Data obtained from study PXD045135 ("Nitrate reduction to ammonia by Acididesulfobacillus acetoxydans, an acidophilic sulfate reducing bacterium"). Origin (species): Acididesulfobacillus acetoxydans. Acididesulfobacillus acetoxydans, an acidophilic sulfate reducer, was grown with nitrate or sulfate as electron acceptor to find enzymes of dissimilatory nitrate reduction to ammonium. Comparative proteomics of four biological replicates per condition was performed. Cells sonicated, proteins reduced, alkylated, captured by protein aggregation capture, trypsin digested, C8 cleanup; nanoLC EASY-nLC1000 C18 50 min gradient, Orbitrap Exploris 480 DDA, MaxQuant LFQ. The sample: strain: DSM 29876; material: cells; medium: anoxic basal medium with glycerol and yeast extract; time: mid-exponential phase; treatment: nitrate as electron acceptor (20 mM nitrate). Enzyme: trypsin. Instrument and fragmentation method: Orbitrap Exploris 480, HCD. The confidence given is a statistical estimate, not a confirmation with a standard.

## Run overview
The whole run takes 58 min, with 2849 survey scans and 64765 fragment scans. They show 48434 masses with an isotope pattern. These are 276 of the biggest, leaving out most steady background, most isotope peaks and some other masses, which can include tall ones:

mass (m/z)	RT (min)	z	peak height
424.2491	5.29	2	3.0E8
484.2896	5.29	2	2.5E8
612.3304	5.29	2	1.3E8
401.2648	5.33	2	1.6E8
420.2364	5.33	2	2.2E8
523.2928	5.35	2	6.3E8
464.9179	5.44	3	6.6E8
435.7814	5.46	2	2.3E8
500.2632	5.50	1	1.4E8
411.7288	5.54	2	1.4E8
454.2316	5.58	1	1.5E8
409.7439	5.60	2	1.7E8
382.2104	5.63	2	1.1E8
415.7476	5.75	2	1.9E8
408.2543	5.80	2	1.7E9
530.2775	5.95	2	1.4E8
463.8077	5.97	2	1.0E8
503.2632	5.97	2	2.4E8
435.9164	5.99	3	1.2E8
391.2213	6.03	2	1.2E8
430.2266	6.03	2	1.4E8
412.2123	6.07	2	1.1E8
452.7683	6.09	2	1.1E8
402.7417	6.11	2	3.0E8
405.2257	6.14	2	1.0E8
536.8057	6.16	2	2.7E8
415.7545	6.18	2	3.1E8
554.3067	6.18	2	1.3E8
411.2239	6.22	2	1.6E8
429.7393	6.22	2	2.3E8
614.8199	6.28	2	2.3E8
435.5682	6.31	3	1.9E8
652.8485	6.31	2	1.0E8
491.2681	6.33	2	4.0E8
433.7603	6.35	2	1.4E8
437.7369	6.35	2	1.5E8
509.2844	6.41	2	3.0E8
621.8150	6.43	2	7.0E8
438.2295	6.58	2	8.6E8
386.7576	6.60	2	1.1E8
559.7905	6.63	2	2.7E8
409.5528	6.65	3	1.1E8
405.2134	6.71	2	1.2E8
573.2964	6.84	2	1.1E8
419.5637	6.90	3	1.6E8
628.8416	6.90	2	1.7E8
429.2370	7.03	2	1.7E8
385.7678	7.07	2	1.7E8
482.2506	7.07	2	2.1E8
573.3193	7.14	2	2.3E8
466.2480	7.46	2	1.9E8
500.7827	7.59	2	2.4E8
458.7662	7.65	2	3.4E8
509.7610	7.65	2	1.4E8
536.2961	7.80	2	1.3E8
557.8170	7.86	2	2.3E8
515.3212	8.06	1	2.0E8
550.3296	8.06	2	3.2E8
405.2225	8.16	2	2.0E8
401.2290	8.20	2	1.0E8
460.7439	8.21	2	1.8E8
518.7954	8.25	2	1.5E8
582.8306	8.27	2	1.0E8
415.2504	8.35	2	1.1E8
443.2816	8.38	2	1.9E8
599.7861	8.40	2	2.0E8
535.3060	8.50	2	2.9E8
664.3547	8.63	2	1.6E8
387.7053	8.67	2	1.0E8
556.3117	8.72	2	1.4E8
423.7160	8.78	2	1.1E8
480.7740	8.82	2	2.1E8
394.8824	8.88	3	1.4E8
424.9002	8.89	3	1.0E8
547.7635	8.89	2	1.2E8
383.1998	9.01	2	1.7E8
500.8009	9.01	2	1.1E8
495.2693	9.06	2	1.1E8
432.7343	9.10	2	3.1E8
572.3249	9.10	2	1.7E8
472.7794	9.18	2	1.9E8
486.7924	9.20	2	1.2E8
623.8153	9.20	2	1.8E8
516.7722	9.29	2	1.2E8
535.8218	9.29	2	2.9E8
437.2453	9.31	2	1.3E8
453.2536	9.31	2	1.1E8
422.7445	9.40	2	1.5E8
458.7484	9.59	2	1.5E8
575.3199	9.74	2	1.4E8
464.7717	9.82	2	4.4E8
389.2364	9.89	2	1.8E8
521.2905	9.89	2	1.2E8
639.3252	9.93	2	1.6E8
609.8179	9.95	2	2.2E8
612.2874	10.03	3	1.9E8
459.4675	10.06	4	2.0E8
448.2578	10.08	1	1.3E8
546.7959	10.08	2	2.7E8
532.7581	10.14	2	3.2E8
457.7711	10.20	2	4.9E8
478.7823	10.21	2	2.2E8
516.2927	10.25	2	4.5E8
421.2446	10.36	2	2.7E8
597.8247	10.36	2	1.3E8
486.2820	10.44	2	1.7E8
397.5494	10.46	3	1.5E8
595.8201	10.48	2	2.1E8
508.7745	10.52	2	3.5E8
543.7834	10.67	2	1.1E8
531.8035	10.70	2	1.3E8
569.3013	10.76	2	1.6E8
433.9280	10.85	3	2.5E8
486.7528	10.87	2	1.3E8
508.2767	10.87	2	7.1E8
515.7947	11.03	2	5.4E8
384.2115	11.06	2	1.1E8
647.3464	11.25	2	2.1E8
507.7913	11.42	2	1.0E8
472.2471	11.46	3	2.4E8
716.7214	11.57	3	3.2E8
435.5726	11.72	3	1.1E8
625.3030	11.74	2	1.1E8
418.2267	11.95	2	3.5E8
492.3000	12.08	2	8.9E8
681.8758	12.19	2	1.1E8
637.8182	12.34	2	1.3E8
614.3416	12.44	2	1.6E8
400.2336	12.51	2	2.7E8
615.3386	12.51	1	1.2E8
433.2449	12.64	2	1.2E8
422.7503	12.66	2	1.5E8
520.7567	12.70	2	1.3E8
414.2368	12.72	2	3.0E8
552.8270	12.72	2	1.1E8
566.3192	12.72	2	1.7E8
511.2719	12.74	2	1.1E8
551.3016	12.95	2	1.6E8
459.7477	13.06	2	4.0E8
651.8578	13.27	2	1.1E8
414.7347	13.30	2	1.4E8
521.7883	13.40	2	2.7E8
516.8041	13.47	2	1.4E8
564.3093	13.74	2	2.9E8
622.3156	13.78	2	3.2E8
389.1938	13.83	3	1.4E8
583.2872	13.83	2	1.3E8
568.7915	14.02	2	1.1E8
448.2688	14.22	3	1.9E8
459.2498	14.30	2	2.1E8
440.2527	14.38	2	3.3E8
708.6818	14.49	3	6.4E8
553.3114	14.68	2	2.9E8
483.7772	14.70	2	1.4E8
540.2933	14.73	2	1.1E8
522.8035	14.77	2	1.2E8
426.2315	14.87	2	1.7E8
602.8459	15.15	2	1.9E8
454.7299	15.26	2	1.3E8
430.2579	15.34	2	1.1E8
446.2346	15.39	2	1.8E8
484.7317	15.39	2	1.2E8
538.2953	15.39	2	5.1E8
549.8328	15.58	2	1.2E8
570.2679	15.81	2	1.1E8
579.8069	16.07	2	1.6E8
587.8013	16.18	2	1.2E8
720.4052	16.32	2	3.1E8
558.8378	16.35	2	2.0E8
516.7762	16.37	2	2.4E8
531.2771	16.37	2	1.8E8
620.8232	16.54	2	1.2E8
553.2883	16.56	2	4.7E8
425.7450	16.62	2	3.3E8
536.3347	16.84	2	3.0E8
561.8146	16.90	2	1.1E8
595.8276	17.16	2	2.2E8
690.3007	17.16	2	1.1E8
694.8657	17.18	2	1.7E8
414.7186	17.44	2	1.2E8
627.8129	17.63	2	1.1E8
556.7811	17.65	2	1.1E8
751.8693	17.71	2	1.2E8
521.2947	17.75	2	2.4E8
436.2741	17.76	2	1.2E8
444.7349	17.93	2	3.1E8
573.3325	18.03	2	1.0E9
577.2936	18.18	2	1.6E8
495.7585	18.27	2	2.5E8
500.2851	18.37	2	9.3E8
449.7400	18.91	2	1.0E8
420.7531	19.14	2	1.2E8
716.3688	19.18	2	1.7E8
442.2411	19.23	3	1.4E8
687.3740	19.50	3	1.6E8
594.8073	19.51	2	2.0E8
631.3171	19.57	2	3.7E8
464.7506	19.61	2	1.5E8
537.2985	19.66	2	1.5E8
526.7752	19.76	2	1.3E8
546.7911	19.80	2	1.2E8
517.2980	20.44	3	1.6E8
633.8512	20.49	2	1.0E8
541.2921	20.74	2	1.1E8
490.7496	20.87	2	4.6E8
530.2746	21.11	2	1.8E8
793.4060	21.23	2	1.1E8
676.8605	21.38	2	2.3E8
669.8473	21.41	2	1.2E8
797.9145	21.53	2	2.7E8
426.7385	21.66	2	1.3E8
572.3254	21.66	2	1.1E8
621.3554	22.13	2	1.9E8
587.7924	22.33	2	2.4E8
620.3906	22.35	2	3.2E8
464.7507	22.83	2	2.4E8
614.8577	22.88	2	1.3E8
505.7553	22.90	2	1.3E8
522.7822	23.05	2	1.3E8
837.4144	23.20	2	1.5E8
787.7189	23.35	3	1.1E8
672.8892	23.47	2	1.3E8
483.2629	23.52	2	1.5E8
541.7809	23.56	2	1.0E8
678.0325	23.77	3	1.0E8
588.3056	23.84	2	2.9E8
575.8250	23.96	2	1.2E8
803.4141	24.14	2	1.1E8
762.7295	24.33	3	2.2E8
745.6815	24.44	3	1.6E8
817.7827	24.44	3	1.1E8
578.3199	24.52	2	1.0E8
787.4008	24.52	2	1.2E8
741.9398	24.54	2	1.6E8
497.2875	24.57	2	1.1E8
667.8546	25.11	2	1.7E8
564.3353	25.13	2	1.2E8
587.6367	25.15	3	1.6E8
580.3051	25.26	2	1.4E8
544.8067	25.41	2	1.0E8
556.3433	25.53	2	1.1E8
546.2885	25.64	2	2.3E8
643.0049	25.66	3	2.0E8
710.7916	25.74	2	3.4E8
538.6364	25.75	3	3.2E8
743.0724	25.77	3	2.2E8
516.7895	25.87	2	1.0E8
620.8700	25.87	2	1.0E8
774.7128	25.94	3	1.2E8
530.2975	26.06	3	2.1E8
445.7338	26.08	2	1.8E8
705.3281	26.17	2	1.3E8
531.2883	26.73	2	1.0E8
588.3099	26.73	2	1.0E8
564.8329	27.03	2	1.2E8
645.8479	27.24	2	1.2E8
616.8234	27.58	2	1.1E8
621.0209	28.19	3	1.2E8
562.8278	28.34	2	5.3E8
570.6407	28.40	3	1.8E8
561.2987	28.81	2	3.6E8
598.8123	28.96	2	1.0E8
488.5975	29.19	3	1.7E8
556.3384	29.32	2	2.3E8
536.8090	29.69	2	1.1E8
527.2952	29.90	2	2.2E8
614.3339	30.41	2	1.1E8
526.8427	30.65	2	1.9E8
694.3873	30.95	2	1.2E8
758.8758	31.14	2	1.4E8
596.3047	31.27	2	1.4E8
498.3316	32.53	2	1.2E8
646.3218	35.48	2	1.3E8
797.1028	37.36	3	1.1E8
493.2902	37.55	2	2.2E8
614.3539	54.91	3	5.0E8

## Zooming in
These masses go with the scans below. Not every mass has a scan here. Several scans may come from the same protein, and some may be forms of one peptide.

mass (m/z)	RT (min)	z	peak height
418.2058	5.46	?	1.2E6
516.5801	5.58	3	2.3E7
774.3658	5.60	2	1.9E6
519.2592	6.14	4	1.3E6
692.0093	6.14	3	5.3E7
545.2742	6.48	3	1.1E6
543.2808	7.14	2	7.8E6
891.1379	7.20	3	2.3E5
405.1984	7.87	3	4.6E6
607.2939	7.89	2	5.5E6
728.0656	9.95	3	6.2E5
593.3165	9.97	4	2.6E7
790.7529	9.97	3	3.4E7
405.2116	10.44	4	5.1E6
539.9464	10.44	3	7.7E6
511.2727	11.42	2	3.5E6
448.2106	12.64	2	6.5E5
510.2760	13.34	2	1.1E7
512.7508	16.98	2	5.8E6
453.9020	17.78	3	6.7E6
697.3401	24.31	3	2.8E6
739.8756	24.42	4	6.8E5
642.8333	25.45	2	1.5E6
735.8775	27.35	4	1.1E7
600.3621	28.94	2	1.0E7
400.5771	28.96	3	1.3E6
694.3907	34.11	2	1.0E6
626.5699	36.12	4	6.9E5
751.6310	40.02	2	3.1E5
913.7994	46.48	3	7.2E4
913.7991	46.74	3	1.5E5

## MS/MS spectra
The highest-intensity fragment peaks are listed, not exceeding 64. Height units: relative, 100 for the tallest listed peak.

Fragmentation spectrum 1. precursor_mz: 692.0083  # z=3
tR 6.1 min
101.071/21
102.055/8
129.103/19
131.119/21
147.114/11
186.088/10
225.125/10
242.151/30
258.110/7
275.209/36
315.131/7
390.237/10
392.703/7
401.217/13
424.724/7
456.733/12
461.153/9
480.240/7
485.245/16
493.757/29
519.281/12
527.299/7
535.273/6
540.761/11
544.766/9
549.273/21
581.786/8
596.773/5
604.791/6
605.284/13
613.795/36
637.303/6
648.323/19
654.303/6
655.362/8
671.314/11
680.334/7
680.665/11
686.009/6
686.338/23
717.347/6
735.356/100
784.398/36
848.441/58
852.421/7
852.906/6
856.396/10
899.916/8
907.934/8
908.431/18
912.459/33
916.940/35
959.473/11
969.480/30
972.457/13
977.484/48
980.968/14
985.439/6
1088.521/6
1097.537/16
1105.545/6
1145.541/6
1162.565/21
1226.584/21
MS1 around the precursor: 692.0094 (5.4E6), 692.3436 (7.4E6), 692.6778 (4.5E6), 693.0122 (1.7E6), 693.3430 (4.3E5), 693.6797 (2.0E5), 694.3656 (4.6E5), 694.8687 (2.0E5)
Fragment matches: {"147.114": "y1", "275.209": "y2", "390.237": "y3", "519.281": "y4", "648.323": "y5", "735.356": "y6", "848.441": "y7", "424.724": "y7^2", "977.484": "y8", "1105.545": "y9", "1162.565": "y10", "581.786": "y10^2", "852.421": "y14^2", "916.940": "y15^2", "980.968": "y16^2", "242.151": "b2", "527.299": "b4", "655.362": "b5", "784.398": "b6", "392.703": "b6^2", "912.459": "b7", "456.733": "b7^2", "969.480": "b8", "485.245": "b8^2", "1097.537": "b9", "549.273": "b9^2", "1226.584": "b10", "613.795": "b10^2", "129.103": "y1-H2O", "717.347": "y6-H2O", "959.473": "y8-H2O", "480.240": "y8-H2O^2", "1088.521": "y9-NH3", "544.766": "y9-NH3^2", "1145.541": "y10-NH3", "637.303": "y11-NH3^2", "907.934": "y15-H2O^2", "908.431": "y15-NH3^2", "972.457": "y16-NH3^2", "225.125": "b2-NH3", "540.761": "b9-NH3^2", "604.791": "b10-H2O^2", "605.284": "b10-NH3^2", "686.009": "parent-H2O^3", "686.338": "parent-NH3^3", "186.088": "int QG", "258.110": "int QE", "315.131": "int EQG", "461.153": "int SEED", "101.071": "Imm-Q", "102.055": "Imm-E"}
Interpretation: LQERQEQGQEISEEDKK
Confidence: near certain
Could also be: n/a

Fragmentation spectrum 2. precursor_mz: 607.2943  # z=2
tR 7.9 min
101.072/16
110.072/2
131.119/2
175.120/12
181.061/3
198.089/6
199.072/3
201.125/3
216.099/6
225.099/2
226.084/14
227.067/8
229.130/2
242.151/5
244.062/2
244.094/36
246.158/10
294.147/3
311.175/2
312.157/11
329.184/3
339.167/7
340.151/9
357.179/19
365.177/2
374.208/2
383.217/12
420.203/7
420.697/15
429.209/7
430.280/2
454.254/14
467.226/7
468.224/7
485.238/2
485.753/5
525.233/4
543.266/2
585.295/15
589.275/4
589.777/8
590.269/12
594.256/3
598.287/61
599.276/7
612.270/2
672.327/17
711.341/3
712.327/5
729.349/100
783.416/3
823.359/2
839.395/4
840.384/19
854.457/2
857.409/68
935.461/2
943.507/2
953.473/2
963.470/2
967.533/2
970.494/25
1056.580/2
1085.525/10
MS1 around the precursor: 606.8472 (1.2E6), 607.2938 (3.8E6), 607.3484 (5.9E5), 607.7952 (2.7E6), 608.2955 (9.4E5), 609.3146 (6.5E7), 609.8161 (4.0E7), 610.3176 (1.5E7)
Fragment matches: {"175.120": "y1", "246.158": "y2", "383.217": "y3", "454.254": "y4", "585.295": "y5", "672.327": "y6", "729.349": "y7", "365.177": "y7^2", "857.409": "y8", "429.209": "y8^2", "970.494": "y9", "485.753": "y9^2", "1085.525": "y10", "543.266": "y10^2", "244.094": "b2", "357.179": "b3", "485.238": "b4", "229.130": "y2-NH3", "711.341": "y7-H2O", "712.327": "y7-NH3", "839.395": "y8-H2O", "840.384": "y8-NH3", "420.203": "y8-H2O^2", "420.697": "y8-NH3^2", "953.473": "y9-NH3", "226.084": "b2-H2O", "227.067": "b2-NH3", "339.167": "b3-H2O", "340.151": "b3-NH3", "467.226": "b4-H2O", "525.233": "b5-NH3", "612.270": "b6-NH3", "101.072": "a1", "216.099": "a2", "329.184": "a3", "598.287": "parent-H2O^2", "242.151": "int IQ", "110.072": "Imm-H"}
Interpretation: QDIQGSMAHAR
Confidence: near certain
Could also be: n/a
Looks chimeric with: RLAANQEAIAR (2+, m/z 606.85): y4 430.280, b7 783.416, b8 854.457, y9 943.507, b9 967.533, y10 1056.580

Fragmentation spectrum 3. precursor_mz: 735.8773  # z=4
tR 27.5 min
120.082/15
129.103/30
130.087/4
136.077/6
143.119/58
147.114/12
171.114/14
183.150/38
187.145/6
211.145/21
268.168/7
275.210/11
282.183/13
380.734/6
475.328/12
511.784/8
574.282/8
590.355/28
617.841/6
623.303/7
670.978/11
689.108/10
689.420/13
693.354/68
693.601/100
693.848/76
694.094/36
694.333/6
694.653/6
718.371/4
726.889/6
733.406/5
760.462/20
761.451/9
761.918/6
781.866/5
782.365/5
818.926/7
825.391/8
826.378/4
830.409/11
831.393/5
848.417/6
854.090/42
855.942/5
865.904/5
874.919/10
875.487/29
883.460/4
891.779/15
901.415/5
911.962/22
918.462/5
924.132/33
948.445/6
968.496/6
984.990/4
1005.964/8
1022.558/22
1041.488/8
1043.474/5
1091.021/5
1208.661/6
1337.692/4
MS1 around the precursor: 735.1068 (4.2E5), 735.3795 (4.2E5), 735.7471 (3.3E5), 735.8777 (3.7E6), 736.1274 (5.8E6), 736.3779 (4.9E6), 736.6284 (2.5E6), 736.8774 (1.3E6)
Fragment matches: {"147.114": "y1", "275.210": "y2", "475.328": "y4", "590.355": "y5", "689.420": "y6", "760.462": "y7", "380.734": "y7^2", "875.487": "y8", "1022.558": "y9", "511.784": "y9^2", "1208.661": "y11", "1337.692": "y12", "733.406": "y13^2", "984.990": "y17^2", "830.409": "y21^3", "854.090": "y22^3", "891.779": "y23^3", "924.132": "y24^3", "693.354": "y24^4", "171.114": "b2", "268.168": "b3", "1091.021": "b19^2", "129.103": "y1-H2O", "130.087": "y1-NH3", "143.119": "a2", "183.150": "int LP-CO", "211.145": "int LP", "282.183": "int PLA", "120.082": "Imm-F", "136.077": "Imm-Y", "693.601": "y24^4+i", "693.848": "y24^4+2i", "694.094": "y24^4+3i"}
Interpretation: GLPLAYNKDMQEDKESVFDAVDTVKK
Confidence: near certain
Could also be: n/a

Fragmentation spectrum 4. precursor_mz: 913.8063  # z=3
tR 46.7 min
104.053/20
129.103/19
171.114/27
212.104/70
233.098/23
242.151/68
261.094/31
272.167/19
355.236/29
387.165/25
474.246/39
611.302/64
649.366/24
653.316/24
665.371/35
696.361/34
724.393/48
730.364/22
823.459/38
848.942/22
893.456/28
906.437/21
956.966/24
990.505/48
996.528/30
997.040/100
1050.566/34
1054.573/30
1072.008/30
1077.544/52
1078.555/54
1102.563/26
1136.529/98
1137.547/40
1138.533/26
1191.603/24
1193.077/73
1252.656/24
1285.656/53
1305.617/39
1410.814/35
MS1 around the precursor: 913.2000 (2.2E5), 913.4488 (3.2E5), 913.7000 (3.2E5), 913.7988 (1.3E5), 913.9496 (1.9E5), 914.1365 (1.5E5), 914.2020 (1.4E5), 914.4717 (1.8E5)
Fragment matches: {"893.456": "y7", "990.505": "y8", "956.966": "y16^2", "1072.008": "y18^2", "1136.529": "y19^2", "1193.077": "y20^2", "171.114": "b2", "242.151": "b3", "355.236": "b4", "1077.544": "b10", "1191.603": "b11", "1305.617": "b12", "1078.555": "b10+i"}
Interpretation: AVALIEETVENNPFISPYLQAQDR, carrying a sodium ion in place of a proton (+21.982 Da) at an undetermined site
Confidence: toss-up
Could also be: n/a

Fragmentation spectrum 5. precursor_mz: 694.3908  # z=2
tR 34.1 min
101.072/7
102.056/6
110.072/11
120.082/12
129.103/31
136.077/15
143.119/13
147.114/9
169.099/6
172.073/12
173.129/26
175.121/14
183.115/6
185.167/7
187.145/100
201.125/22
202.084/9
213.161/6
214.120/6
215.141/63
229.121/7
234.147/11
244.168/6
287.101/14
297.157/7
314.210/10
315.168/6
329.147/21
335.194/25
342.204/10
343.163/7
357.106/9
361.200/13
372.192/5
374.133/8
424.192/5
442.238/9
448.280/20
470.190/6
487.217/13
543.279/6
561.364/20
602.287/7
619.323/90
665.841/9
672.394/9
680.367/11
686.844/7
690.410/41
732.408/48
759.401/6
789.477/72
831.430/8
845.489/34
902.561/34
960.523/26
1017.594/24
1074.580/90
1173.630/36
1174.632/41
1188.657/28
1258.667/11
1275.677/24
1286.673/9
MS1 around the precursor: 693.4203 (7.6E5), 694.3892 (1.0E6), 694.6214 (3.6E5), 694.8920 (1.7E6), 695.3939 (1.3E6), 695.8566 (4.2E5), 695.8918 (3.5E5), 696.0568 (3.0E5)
Fragment matches: {"175.121": "y1", "619.323": "y5", "732.408": "y6", "845.489": "y7", "960.523": "y8", "1074.580": "y9", "1173.630": "y10", "215.141": "b2", "314.210": "b3", "543.279": "b5", "602.287": "y5-NH3", "187.145": "a2", "329.147": "int VND", "342.204": "int DII", "343.163": "int NDI", "102.056": "Imm-E", "120.082": "Imm-F", "1174.632": "y10+i"}
Interpretation: TIVNDIIPAFER
Confidence: near certain
Could also be: n/a

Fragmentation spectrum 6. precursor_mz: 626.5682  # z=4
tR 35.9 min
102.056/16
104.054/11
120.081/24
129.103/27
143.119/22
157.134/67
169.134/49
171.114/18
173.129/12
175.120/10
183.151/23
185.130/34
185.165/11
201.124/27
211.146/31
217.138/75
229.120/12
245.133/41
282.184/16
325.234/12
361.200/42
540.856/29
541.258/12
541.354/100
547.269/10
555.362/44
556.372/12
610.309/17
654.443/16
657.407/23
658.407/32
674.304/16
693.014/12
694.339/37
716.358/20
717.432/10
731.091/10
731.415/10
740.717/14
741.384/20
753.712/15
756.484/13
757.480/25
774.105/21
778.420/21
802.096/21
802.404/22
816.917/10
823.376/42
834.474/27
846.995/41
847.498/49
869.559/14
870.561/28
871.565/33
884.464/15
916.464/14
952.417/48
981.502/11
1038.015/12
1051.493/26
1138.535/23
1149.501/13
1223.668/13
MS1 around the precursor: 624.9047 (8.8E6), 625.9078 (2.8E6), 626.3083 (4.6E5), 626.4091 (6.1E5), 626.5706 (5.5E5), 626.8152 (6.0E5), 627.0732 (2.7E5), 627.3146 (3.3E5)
Fragment matches: {"175.120": "y1", "674.304": "y5", "1149.501": "y9", "916.464": "y15^2", "1038.015": "y17^2", "753.712": "y19^3", "245.133": "b2", "610.309": "y5-CH4SO", "884.464": "y15-CH4SO^2", "217.138": "a2", "102.056": "Imm-E", "104.054": "Imm-M", "120.081": "Imm-F"}
Interpretation: IMLANEEAQKIIAEFQSM(ox)QHR
Confidence: very likely
Could also be: n/a

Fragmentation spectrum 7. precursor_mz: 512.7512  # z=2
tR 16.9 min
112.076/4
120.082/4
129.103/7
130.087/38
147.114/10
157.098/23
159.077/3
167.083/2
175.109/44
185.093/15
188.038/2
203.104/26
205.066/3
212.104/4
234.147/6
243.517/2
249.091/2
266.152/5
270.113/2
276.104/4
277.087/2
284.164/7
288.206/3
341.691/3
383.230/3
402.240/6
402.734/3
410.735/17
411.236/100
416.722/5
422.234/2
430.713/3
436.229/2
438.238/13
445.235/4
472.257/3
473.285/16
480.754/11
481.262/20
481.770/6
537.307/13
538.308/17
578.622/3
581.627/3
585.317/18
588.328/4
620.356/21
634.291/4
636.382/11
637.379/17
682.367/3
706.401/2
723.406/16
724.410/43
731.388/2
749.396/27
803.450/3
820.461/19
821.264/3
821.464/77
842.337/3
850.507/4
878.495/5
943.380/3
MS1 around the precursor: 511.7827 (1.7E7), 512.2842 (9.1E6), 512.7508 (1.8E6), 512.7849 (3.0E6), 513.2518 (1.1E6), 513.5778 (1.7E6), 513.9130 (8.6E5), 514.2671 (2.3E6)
Fragment matches: {"288.206": "y2", "402.240": "y3", "473.285": "y4", "620.356": "y5", "749.396": "y6", "276.104": "b3", "731.388": "y6-H2O", "212.104": "b3-CH4SO", "480.754": "parent-CH4SO^2", "120.082": "Imm-F"}
Interpretation: AGM(ox)EFANRL
Confidence: very likely
Could also be: n/a

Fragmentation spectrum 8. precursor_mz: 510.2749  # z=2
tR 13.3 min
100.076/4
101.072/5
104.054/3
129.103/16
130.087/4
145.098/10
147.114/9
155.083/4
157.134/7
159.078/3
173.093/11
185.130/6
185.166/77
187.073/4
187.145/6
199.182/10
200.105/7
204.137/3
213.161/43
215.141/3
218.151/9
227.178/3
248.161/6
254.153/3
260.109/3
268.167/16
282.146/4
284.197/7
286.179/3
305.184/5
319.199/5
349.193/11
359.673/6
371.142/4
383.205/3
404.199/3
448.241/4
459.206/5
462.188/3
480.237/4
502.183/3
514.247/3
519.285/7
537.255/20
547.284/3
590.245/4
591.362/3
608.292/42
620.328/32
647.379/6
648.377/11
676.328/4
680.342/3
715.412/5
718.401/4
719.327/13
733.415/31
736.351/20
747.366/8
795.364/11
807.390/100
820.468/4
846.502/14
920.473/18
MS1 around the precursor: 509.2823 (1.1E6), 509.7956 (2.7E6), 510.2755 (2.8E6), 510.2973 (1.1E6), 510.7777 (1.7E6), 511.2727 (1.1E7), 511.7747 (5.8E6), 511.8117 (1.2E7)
Fragment matches: {"147.114": "y1", "218.151": "y2", "349.193": "y3", "480.237": "y4", "537.255": "y5", "608.292": "y6", "736.351": "y7", "807.390": "y8", "404.199": "y8^2", "920.473": "y9", "213.161": "b2", "284.197": "b3", "129.103": "y1-H2O", "130.087": "y1-NH3", "719.327": "y7-NH3", "185.166": "a2", "157.134": "int LA-CO", "185.130": "int LA", "200.105": "int AQ", "260.109": "int AGM", "101.072": "Imm-Q", "104.054": "Imm-M"}
Interpretation: VLAQAGMMAK
Confidence: near certain
Could also be: n/a
Looks chimeric with: ATILTAEATK (2+, m/z 509.79): b2 173.093, y2 248.161, b3 286.179, y3 319.199, y4 448.241, y6 620.328, y7 733.415, y8 846.502

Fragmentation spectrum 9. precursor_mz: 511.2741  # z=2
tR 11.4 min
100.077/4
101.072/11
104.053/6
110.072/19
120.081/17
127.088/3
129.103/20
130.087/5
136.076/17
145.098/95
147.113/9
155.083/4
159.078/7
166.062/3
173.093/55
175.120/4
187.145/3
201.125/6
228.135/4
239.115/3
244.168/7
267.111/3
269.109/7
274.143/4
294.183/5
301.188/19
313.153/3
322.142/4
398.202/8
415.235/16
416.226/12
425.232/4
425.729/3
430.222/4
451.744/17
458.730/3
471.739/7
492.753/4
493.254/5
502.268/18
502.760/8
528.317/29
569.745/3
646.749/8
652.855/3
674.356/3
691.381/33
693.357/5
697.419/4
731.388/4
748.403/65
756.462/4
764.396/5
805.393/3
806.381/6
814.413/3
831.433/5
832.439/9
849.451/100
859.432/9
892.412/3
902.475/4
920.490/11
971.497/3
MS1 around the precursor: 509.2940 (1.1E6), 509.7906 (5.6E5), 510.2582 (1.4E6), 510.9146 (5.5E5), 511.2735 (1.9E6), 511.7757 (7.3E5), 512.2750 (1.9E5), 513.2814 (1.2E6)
Fragment matches: {"147.113": "y1", "244.168": "y2", "301.188": "y3", "415.235": "y4", "528.317": "y5", "691.381": "y6", "748.403": "y7", "849.451": "y8", "425.232": "y8^2", "920.490": "y9", "173.093": "b2", "274.143": "b3", "129.103": "y1-H2O", "130.087": "y1-NH3", "398.202": "y4-NH3", "674.356": "y6-NH3", "831.433": "y8-H2O", "416.226": "y8-H2O^2", "902.475": "y9-H2O", "451.744": "y9-H2O^2", "155.083": "b2-H2O", "313.153": "b4-H2O", "145.098": "a2", "502.268": "parent-H2O^2", "502.760": "parent-NH3^2", "159.078": "int TG", "228.135": "int LN", "322.142": "int TGY", "136.076": "Imm-Y"}
Interpretation: TATGYLNGPK
Confidence: near certain
Could also be: n/a

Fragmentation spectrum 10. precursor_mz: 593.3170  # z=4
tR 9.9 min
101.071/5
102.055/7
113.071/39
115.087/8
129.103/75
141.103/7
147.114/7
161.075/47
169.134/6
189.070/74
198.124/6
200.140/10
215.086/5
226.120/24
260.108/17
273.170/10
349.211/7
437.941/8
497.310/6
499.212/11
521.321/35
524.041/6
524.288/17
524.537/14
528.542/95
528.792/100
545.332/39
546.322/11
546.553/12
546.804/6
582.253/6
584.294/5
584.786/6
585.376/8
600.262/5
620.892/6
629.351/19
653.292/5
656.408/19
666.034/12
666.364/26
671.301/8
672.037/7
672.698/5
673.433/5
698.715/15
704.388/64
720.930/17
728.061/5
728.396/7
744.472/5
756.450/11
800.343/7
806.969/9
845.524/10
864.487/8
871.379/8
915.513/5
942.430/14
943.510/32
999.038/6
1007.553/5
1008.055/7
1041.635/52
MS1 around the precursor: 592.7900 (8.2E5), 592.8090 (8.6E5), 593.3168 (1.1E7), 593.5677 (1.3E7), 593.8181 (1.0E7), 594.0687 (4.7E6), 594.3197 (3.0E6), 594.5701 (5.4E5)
Fragment matches: {"147.114": "y1", "349.211": "y3", "545.332": "y5", "273.170": "y5^2", "673.433": "y6", "744.472": "y7", "845.524": "y8", "1041.635": "y10", "521.321": "y10^2", "585.376": "y11^2", "620.892": "y12^2", "656.408": "y13^2", "437.941": "y13^3", "720.930": "y14^2", "756.450": "y15^2", "806.969": "y16^2", "864.487": "y17^2", "943.510": "y19^2", "629.351": "y19^3", "1007.553": "y20^2", "672.037": "y20^3", "704.388": "y21^3", "528.542": "y21^4", "728.061": "y22^3", "189.070": "b2", "260.108": "b3", "129.103": "y1-H2O", "999.038": "y20-NH3^2", "161.075": "a2", "198.124": "int PQ-CO", "200.140": "int AK", "226.120": "int PQ", "497.310": "int PVTAK", "600.262": "int PQGTDT", "101.071": "Imm-Q", "102.055": "Imm-E", "528.792": "y21^4+i", "728.396": "y22^3+i", "1008.055": "y20^2+i"}
Interpretation: GMAPQGTDTAEAAKPVTAKPVTTK
Confidence: near certain
Could also be: n/a

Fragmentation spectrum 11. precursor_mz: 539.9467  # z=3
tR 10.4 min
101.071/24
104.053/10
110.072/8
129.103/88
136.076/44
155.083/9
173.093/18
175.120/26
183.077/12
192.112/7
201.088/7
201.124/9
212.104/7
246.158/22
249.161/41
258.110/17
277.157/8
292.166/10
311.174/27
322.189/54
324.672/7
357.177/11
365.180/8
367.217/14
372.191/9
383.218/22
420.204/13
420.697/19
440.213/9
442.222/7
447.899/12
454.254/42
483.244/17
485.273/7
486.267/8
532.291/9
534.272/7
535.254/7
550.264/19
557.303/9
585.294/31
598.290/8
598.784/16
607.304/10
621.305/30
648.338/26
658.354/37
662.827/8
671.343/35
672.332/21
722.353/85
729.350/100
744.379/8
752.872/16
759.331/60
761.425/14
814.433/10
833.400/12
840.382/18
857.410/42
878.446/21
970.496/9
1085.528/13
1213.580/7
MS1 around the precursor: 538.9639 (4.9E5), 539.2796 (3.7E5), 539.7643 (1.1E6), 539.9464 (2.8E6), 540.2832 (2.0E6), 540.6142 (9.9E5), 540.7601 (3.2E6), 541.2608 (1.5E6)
Against scan 2, this peptide measures about 404.24 Da heavier. The peaks in common include scan 2's y4, y5, y6, y7, y7^2, y8, y9 and y10. Shifted by that mass: scan 2's b2 to 648.338 (b5 here), b3 to 761.425 (b6 here).
Fragment matches: {"175.120": "y1", "246.158": "y2", "383.218": "y3", "192.112": "y3^2", "454.254": "y4", "585.294": "y5", "672.332": "y6", "729.350": "y7", "365.180": "y7^2", "857.410": "y8", "970.496": "y9", "1085.528": "y10", "1213.580": "y11", "671.343": "y12^2", "447.899": "y12^3", "752.872": "y13^2", "277.157": "b2", "648.338": "b5", "324.672": "b5^2", "761.425": "b6", "722.353": "b13^2", "840.382": "y8-NH3", "420.204": "y8-H2O^2", "420.697": "y8-NH3^2", "598.290": "y11-H2O^2", "598.784": "y11-NH3^2", "662.827": "y12-NH3^2", "249.161": "a2", "534.272": "parent-NH3^3", "292.166": "int YK", "372.191": "int KQD", "485.273": "int KQDI", "535.254": "int YKQD", "101.071": "Imm-Q", "104.053": "Imm-M", "110.072": "Imm-H", "136.076": "Imm-Y"}
Interpretation: LYKQDIQGSMAHAR
Confidence: near certain
Could also be: n/a
Looks chimeric with: EAGVTADM(ox)IR (2+, m/z 539.77): b2 201.088, b3 258.110, b4 357.177, y5 621.305, y8 878.446

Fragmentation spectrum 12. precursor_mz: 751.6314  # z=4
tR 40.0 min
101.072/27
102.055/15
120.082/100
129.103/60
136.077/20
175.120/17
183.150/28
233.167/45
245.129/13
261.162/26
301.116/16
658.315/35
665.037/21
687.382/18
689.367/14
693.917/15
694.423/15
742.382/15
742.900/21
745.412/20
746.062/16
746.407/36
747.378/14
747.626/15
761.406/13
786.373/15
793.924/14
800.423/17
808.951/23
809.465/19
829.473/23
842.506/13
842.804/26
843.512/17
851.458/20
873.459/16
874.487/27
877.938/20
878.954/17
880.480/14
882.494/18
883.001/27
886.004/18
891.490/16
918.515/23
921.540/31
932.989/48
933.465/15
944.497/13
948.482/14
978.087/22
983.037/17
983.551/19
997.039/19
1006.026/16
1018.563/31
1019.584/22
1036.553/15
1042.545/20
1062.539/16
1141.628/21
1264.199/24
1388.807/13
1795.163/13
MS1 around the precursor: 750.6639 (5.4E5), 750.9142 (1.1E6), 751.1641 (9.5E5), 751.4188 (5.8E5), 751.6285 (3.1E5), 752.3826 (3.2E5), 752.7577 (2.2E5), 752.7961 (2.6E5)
Fragment matches: {"175.120": "y1", "658.315": "y5", "786.373": "y6", "873.459": "b7", "944.497": "b8", "878.954": "b15^2", "102.055": "a1", "101.072": "Imm-Q", "120.082": "Imm-F"}
Interpretation: ETERIMLANEEAQKIIAEFQSMQHR selected as M+1
Confidence: very likely
Could also be: n/a

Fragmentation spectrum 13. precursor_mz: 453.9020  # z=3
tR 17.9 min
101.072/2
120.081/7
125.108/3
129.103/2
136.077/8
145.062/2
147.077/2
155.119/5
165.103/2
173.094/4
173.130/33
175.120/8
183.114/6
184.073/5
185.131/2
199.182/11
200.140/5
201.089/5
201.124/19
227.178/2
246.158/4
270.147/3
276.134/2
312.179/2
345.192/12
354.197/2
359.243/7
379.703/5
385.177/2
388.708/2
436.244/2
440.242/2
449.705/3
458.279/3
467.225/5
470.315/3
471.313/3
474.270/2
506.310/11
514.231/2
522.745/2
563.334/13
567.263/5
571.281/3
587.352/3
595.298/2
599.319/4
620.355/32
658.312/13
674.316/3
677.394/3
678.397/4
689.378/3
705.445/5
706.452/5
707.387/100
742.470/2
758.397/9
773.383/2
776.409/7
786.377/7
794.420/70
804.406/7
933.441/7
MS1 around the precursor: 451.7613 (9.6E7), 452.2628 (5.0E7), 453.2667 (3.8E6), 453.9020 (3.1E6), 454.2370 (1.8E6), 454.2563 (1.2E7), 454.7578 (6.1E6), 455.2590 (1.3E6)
Fragment matches: {"175.120": "y1", "312.179": "y2", "440.242": "y3", "571.281": "y4", "658.312": "y5", "786.377": "y6", "933.441": "y7", "467.225": "y7^2", "567.263": "y9^2", "227.178": "b2", "385.177": "y6-NH3^2", "522.745": "y8-H2O^2", "199.182": "a2", "101.072": "Imm-Q", "120.081": "Imm-F"}
Interpretation: IIAEFQSMQHR
Confidence: very likely
Could also be: n/a
Looks chimeric with: LSSGGFLAR (2+, m/z 454.26): b2 201.124, y2 246.158, y3 359.243, y4 506.310, y5 563.334, y6 620.355, y7 707.387, y8 794.420

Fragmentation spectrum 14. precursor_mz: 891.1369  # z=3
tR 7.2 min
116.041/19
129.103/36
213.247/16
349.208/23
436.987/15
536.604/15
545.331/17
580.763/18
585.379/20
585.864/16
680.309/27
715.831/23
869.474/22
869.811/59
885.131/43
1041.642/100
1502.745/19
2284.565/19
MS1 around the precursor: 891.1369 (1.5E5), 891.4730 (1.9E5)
Fragment matches: {"349.208": "y3", "545.331": "y5", "1041.642": "y10", "585.379": "y11^2", "680.309": "b13^2", "715.831": "b14^2", "129.103": "y1-H2O", "869.474": "parent-CH4SO^3", "885.131": "parent-NH3^3", "869.811": "parent-CH4SO^3+i"}
Interpretation: QRGM(ox)APQGTDTAEAAKPVTAKPVTTK selected as M+1
Confidence: toss-up
Could also be: n/a

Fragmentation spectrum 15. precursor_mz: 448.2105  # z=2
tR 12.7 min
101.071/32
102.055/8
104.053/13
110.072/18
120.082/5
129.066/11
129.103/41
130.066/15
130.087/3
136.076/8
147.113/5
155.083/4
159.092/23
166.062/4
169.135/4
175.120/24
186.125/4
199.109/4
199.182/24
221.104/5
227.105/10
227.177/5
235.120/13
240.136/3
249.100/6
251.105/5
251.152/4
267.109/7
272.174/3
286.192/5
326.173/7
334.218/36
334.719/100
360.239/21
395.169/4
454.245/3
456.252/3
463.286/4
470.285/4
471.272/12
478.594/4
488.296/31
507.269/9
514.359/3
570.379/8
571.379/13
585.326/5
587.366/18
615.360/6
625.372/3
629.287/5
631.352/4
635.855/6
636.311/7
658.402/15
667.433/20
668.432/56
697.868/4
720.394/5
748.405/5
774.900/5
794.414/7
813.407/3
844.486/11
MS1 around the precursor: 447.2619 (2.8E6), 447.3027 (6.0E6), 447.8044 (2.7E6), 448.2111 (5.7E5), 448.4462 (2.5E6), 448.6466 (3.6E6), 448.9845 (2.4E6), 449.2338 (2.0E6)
Fragment matches: {"175.120": "y1", "507.269": "y4", "636.311": "y5", "129.066": "b2", "101.071": "a2", "102.055": "Imm-E", "104.053": "Imm-M", "120.082": "Imm-F"}
Interpretation: AGMEFANR
Confidence: very likely
Could also be: n/a
Looks chimeric with: GAEHPHLAQKPEVWAVQGKR (5+, m/z 448.45): b4 395.169, y4 488.296, y5 587.366, y6 658.402

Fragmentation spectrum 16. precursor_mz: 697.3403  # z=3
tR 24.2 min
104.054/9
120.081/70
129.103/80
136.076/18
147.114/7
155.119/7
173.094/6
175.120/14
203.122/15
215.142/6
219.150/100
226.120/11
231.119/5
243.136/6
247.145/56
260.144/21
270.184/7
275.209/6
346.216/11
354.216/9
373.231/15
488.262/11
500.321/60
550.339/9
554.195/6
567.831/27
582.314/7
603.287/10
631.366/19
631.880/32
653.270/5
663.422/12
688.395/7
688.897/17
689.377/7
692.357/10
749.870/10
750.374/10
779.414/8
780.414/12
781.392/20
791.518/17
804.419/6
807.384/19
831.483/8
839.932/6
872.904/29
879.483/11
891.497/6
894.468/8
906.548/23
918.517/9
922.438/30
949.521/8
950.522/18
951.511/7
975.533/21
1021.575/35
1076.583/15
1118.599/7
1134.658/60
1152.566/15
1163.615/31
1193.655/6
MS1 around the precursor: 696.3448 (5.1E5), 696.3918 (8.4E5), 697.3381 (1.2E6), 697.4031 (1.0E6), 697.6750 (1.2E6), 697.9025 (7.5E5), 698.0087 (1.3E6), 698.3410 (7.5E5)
Fragment matches: {"147.114": "y1", "275.209": "y2", "500.321": "y4", "631.366": "y5", "831.483": "y7", "918.517": "y8", "975.533": "y9", "1076.583": "y10", "1163.615": "y11", "582.314": "y11^2", "692.357": "y13^2", "749.870": "y14^2", "807.384": "y15^2", "872.904": "y16^2", "922.438": "y17^2", "247.145": "b2", "346.216": "b3", "129.103": "y1-H2O", "219.150": "a2", "203.122": "int VM-CO", "226.120": "int PQ", "231.119": "int VM", "354.216": "int PQK", "104.054": "Imm-M", "120.081": "Imm-F", "136.076": "Imm-Y", "750.374": "y14^2+i"}
Interpretation: FVVMDDGYSTGSSIMPQKK
Confidence: near certain
Could also be: n/a
Looks chimeric with: MKLDDKLYLVR (2+, m/z 697.40): y1 175.120, b2 260.144, b3 373.231, y4 550.339, b5 603.287, y5 663.422, y6 791.518, y7 906.548, y8 1021.575, y9 1134.658

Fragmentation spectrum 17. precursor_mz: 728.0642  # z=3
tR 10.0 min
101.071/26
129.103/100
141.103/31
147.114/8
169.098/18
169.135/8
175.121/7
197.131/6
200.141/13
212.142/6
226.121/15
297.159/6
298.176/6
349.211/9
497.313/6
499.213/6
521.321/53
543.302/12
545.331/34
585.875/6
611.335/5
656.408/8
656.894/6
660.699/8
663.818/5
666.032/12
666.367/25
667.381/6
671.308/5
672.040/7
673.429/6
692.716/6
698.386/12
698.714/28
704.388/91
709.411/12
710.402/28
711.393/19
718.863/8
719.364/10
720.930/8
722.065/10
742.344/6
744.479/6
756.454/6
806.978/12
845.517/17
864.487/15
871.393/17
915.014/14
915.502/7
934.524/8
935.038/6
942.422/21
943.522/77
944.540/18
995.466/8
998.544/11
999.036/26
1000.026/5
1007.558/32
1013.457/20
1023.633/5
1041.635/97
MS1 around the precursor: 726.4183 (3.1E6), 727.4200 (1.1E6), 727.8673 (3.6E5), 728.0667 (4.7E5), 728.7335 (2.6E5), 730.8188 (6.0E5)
Relative to scan 10, this peptide measures about 188.07 Da lighter. The two peak together, so the shorter may have broken off the longer in the ion source. Shared peaks include that scan's y14^2, y15^2, y16^2, y17^2, y19^2, y20^2, y20^3 and y21^3.
Fragment matches: {"147.114": "y1", "349.211": "y3", "545.331": "y5", "673.429": "y6", "744.479": "y7", "845.517": "y8", "1041.635": "y10", "521.321": "y10^2", "656.408": "y13^2", "720.930": "y14^2", "756.454": "y15^2", "806.978": "y16^2", "864.487": "y17^2", "915.014": "y18^2", "943.522": "y19^2", "1007.558": "y20^2", "672.040": "y20^3", "704.388": "y21^3", "169.098": "b2", "297.159": "b3", "671.308": "b7", "742.344": "b8", "871.393": "b9", "942.422": "b10", "1013.457": "b11", "129.103": "y1-H2O", "1023.633": "y10-H2O", "934.524": "y19-H2O^2", "998.544": "y20-H2O^2", "999.036": "y20-NH3^2", "995.466": "b11-H2O", "141.103": "a2", "722.065": "parent-H2O^3", "169.135": "int PV-CO", "197.131": "int PV", "200.141": "int AK", "226.121": "int PQ", "298.176": "int PVT", "497.313": "int PVTAK", "101.071": "Imm-Q"}
Interpretation: APQGTDTAEAAKPVTAKPVTTK
Confidence: near certain
Could also be: n/a

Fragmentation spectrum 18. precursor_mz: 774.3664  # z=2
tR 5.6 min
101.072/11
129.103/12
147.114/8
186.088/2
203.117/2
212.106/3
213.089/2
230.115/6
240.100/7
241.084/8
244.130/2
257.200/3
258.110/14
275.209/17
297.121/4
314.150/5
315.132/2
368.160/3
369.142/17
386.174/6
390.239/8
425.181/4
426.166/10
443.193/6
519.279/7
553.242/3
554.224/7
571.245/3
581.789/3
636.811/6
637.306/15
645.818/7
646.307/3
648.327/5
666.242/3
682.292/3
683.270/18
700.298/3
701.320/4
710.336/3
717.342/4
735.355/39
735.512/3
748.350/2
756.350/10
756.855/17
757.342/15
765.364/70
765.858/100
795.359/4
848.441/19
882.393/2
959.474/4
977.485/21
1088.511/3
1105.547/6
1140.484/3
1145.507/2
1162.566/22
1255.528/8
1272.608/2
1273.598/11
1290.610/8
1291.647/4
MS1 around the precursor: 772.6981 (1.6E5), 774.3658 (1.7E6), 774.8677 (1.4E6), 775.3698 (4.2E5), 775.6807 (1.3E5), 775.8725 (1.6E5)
Against scan 1, this peptide measures about 526.28 Da lighter. Shared peaks include scan 1's y4, y5, y6, y7, y8, y9, y10 and y10^2. Moved by the same mass: that scan's b6 to 258.110 (b2 here), b7 to 386.174 (b3 here), b8 to 443.193 (b4 here), b9 to 571.245 (b5 here), b10 to 700.298 (b6 here).
Fragment matches: {"147.114": "y1", "275.209": "y2", "390.239": "y3", "519.279": "y4", "648.327": "y5", "735.355": "y6", "848.441": "y7", "977.485": "y8", "1105.547": "y9", "1162.566": "y10", "581.789": "y10^2", "1290.610": "y11", "645.818": "y11^2", "710.336": "y12^2", "258.110": "b2", "386.174": "b3", "443.193": "b4", "571.245": "b5", "700.298": "b6", "701.320": "b12^2", "129.103": "y1-H2O", "257.200": "y2-H2O", "717.342": "y6-H2O", "959.474": "y8-H2O", "1088.511": "y9-NH3", "1272.608": "y11-H2O", "1273.598": "y11-NH3", "636.811": "y11-H2O^2", "637.306": "y11-NH3^2", "240.100": "b2-H2O", "241.084": "b2-NH3", "368.160": "b3-H2O", "369.142": "b3-NH3", "425.181": "b4-H2O", "426.166": "b4-NH3", "553.242": "b5-H2O", "554.224": "b5-NH3", "682.292": "b6-H2O", "683.270": "b6-NH3", "795.359": "b7-H2O", "882.393": "b8-H2O", "1140.484": "b10-H2O", "1255.528": "b11-H2O", "101.072": "a1", "230.115": "a2", "765.364": "parent-H2O^2", "765.858": "parent-NH3^2", "186.088": "int QG", "244.130": "int DK", "297.121": "int EQG-H2O", "314.150": "int QGQ", "315.132": "int EQG"}
Interpretation: QEQGQEISEEDKK
Confidence: near certain
Could also be: n/a

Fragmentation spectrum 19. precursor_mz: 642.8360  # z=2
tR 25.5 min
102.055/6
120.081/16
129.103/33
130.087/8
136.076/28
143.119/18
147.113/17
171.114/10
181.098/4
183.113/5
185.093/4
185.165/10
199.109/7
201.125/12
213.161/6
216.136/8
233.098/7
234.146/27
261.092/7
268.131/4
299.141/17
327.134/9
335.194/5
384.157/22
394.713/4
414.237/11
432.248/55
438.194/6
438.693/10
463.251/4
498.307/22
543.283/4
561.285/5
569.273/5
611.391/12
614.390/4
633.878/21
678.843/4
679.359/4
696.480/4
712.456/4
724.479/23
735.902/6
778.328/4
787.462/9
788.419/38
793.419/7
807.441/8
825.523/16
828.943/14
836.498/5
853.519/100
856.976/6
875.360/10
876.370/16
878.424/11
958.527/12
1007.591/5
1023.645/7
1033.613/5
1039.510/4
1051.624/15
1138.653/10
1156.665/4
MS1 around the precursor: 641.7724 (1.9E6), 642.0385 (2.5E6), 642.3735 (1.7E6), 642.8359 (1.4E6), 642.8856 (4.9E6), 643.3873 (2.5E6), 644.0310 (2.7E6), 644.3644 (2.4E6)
Fragment matches: {"147.113": "y1", "463.251": "y4", "788.419": "y7", "394.713": "y7^2", "958.527": "y9", "327.134": "b2", "384.157": "b3", "129.103": "y1-H2O", "130.087": "y1-NH3", "299.141": "a2", "136.076": "Imm-Y"}
Interpretation: YYGLPLDTNTK
Confidence: very likely
Could also be: n/a
Looks chimeric with: RLIDILEPTSK (2+, m/z 642.88): y2 234.146, y3 335.194, y4 432.248, b4 498.307, b5 611.391, b6 724.479, y7 787.462, b7 853.519, b9 1051.624, b10 1138.653

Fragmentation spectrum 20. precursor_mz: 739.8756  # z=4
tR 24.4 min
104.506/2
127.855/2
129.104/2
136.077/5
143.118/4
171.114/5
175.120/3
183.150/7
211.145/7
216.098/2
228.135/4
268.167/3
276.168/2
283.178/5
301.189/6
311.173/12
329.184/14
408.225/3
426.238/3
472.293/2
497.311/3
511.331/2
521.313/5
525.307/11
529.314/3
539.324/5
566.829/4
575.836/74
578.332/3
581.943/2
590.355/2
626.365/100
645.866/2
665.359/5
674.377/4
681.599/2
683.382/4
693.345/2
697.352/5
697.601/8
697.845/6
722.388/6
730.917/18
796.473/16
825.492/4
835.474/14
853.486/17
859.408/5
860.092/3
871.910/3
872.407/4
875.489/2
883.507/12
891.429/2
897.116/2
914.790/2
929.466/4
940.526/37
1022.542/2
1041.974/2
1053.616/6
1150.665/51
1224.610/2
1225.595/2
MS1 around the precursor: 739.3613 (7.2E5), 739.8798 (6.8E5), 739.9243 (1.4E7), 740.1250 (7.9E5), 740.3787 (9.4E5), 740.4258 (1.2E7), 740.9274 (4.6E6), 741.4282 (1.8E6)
Against scan 3, this peptide measures about 15.99 Da heavier. Recurring here: scan 3's b2, b3, y5 and y8. Moved by the same mass, divided by the ion's charge: scan 3's y22^3 to 859.408, y23^3 to 897.116, y24^3 to 929.466, y24^4 to 697.352.
Fragment matches: {"590.355": "y5", "875.489": "y8", "859.408": "y22^3", "897.116": "y23^3", "929.466": "y24^3", "697.352": "y24^4", "171.114": "b2", "268.167": "b3", "129.104": "y1-H2O", "143.118": "a2", "136.077": "Imm-Y", "697.601": "y24^4+i"}
Interpretation: GLPLAYNKDM(ox)QEDKESVFDAVDTVKK
Confidence: toss-up
Could also be: n/a
Looks chimeric with: IGGTPLGSGIPGPVTR (2+, m/z 739.92): y1 175.120, b3 228.135, y2 276.168, b4 329.184, b5 426.238, y4 472.293, y5 529.314, b6 539.324, y6 626.365, b8 683.382, y8 796.473, b10 853.486, y9 883.507, y10 940.526, y11 1053.616, y12 1150.665

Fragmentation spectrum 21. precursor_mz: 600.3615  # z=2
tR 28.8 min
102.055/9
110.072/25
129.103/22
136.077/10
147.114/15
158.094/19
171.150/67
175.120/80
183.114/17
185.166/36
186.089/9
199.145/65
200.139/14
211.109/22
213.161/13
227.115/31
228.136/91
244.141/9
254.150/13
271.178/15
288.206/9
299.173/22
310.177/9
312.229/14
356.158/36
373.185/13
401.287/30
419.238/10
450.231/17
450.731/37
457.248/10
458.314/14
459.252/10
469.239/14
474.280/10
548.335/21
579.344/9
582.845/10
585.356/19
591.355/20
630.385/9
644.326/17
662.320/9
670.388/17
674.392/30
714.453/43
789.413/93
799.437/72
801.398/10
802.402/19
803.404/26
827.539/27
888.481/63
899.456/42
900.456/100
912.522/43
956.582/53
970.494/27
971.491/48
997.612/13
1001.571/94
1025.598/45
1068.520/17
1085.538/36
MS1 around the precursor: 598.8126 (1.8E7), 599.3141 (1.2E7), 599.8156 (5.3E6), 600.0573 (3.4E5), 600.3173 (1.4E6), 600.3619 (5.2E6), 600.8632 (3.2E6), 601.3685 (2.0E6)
Fragment matches: {"175.120": "y1", "288.206": "y2", "401.287": "y3", "714.453": "y6", "827.539": "y7", "956.582": "y8", "244.141": "b2", "373.185": "b3", "670.388": "b6", "799.437": "b7", "912.522": "b8", "1025.598": "b9", "158.094": "y1-NH3", "271.178": "y2-NH3", "548.335": "y9-NH3^2", "227.115": "b2-NH3", "356.158": "b3-NH3", "469.239": "b4-NH3", "997.612": "a9", "591.355": "parent-H2O^2", "102.055": "Imm-E"}
Interpretation: SREILAELLR
Confidence: near certain
Could also be: n/a
Looks chimeric with: VVLVDTDIGLR (2+, m/z 600.36): b2 199.145, b3 312.229, y4 458.314, y7 789.413, y8 888.481, y9 1001.571

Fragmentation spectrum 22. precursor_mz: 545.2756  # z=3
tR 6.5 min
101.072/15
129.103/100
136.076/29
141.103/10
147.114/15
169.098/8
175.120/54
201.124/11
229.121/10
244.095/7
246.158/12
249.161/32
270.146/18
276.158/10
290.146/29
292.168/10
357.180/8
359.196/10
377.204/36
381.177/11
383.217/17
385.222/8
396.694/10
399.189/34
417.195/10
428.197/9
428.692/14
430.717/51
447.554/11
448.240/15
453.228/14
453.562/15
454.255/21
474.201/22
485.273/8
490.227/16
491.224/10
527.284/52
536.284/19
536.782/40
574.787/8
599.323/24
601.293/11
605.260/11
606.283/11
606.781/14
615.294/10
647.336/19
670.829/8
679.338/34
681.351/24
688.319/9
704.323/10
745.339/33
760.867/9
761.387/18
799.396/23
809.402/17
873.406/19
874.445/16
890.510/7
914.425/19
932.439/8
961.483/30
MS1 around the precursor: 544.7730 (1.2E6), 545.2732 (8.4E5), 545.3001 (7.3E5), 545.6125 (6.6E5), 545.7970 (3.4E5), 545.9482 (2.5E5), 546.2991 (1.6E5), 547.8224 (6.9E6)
Compared with scan 11, this peptide measures about 15.99 Da heavier. Recurring here: that scan's y1, y2, y3 and y4. Shifted by that mass, divided by the ion's charge: scan 11's y5 to 601.293, y6 to 688.319, y7 to 745.339, y8 to 873.406, y12^2 to 679.338.
Fragment matches: {"175.120": "y1", "246.158": "y2", "383.217": "y3", "454.255": "y4", "601.293": "y5", "688.319": "y6", "745.339": "y7", "873.406": "y8", "615.294": "y11^2", "679.338": "y12^2", "453.228": "y12^3", "760.867": "y13^2", "681.351": "y7-CH4SO", "809.402": "y8-CH4SO", "428.197": "y8-H2O^2", "428.692": "y8-NH3^2", "606.283": "y11-H2O^2", "606.781": "y11-NH3^2", "647.336": "y12-CH4SO^2", "670.829": "y12-NH3^2", "249.161": "a2", "357.180": "int QDI", "485.273": "int KQDI", "101.072": "Imm-Q", "136.076": "Imm-Y", "453.562": "y12^3+i"}
Interpretation: LYKQDIQGSM(ox)AHAR
Confidence: near certain
Could also be: n/a

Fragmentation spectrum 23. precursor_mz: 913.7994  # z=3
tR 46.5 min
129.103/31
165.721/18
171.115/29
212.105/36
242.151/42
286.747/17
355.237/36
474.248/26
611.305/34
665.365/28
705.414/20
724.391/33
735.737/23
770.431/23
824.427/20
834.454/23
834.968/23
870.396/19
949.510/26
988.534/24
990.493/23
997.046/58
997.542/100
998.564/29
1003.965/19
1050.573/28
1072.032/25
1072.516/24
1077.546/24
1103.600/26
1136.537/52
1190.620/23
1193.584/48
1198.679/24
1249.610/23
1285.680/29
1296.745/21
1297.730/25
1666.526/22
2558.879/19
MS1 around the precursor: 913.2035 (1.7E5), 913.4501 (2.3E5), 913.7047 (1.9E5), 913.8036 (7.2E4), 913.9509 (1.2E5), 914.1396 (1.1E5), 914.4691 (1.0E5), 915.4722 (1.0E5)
Fragment matches: {"990.493": "y8", "1190.620": "y10", "1136.537": "y19^2", "1249.610": "y21^2", "171.115": "b2", "242.151": "b3", "355.237": "b4", "1077.546": "b10"}
Interpretation: AVALIEETVENNPFISPYLQAQDR with a sodium ion in place of a proton (+21.982 Da); the site is not settled
Confidence: toss-up
Could also be: n/a

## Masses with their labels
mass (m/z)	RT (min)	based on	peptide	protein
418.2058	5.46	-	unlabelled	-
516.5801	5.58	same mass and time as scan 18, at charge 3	QEQGQEISEEDKK	Control of competence regulator ComK, YlbF/YmcA (A0A8S0WZF5)
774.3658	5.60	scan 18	QEQGQEISEEDKK	Control of competence regulator ComK, YlbF/YmcA (A0A8S0WZF5)
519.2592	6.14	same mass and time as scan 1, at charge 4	LQERQEQGQEISEEDKK	Control of competence regulator ComK, YlbF/YmcA (A0A8S0WZF5)
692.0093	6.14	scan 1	LQERQEQGQEISEEDKK	Control of competence regulator ComK, YlbF/YmcA (A0A8S0WZF5)
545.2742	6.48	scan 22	LYKQDIQGSM(ox)AHAR	argH
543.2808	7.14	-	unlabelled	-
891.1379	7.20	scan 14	QRGM(ox)APQGTDTAEAAKPVTAKPVTTK selected as M+1 (uncertain)	Pyruvate ferredoxin/flavodoxin oxidoreductase protein (A0A8S0XV34), if the peptide is right
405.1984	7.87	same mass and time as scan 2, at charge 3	QDIQGSMAHAR	argH
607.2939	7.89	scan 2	QDIQGSMAHAR	argH
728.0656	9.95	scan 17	APQGTDTAEAAKPVTAKPVTTK	Pyruvate ferredoxin/flavodoxin oxidoreductase protein (A0A8S0XV34)
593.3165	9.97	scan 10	GMAPQGTDTAEAAKPVTAKPVTTK	Pyruvate ferredoxin/flavodoxin oxidoreductase protein (A0A8S0XV34)
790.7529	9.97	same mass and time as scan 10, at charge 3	GMAPQGTDTAEAAKPVTAKPVTTK	Pyruvate ferredoxin/flavodoxin oxidoreductase protein (A0A8S0XV34)
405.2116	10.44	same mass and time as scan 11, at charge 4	LYKQDIQGSMAHAR	argH
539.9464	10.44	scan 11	LYKQDIQGSMAHAR	argH
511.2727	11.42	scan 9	TATGYLNGPK	Bacterial extracellular solute-binding protein (A0A8S0WR61)
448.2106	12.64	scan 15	AGMEFANR	Pyruvate ferredoxin/flavodoxin oxidoreductase protein (A0A8S0XV34)
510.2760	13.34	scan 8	VLAQAGMMAK	Pyruvate ferredoxin/flavodoxin oxidoreductase protein (A0A8S0XV34)
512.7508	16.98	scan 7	AGM(ox)EFANRL	Pyruvate ferredoxin/flavodoxin oxidoreductase protein (A0A8S0XV34)
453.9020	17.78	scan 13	IIAEFQSMQHR	Control of competence regulator ComK, YlbF/YmcA (A0A8S0WZF5)
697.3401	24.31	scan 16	FVVMDDGYSTGSSIMPQKK	argH
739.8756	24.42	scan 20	GLPLAYNKDM(ox)QEDKESVFDAVDTVKK (uncertain)	argH, if the peptide is right
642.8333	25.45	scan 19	YYGLPLDTNTK	Bacterial extracellular solute-binding protein (A0A8S0WR61)
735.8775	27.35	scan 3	GLPLAYNKDMQEDKESVFDAVDTVKK	argH
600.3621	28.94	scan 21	SREILAELLR	argH
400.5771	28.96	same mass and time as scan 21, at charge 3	SREILAELLR	argH
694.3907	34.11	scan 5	TIVNDIIPAFER	Bacterial extracellular solute-binding protein (A0A8S0WR61)
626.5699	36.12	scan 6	IMLANEEAQKIIAEFQSM(ox)QHR	Control of competence regulator ComK, YlbF/YmcA (A0A8S0WZF5)
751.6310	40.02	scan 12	ETERIMLANEEAQKIIAEFQSMQHR selected as M+1	Control of competence regulator ComK, YlbF/YmcA (A0A8S0WZF5)
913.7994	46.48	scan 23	AVALIEETVENNPFISPYLQAQDR with a sodium ion in place of a proton (+21.982 Da); the site is not settled (only a guess)	Control of competence regulator ComK, YlbF/YmcA (A0A8S0WZF5), if the peptide is right
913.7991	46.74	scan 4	AVALIEETVENNPFISPYLQAQDR plus a sodium ion in place of a proton (+21.982 Da), site not determined (only a guess)	Control of competence regulator ComK, YlbF/YmcA (A0A8S0WZF5), if the peptide is right

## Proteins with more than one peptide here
- Scans 1, 6, 12, 13 and 18: 5 peptides of Control of competence regulator ComK, YlbF/YmcA (DEACI_2602, A0A8S0WZF5). These scans cover residues 30-71 of its 137 residues. Scans 4 and 23 may belong here too.
- Scans 2, 3, 11, 16, 21 and 22: 5 peptides of Argininosuccinate lyase (argH, A0A8S0WM05). These scans cover residues 29-42, 265-283, 311-336 and 451-460 of its 460 residues. Scan 20 may belong here too.
- Scans 5, 9 and 19: 3 peptides of Bacterial extracellular solute-binding protein (DEACI_0042, A0A8S0WR61). These scans cover residues 55-66, 146-156 and 227-236 of its 425 residues.
- Scans 7, 8, 10, 15 and 17: 5 peptides of Pyruvate ferredoxin/flavodoxin oxidoreductase protein (DEACI_0623, A0A8S0XV34). These scans cover residues 10-33, 50-59 and 200-208 of its 208 residues. Scan 14 may belong here too.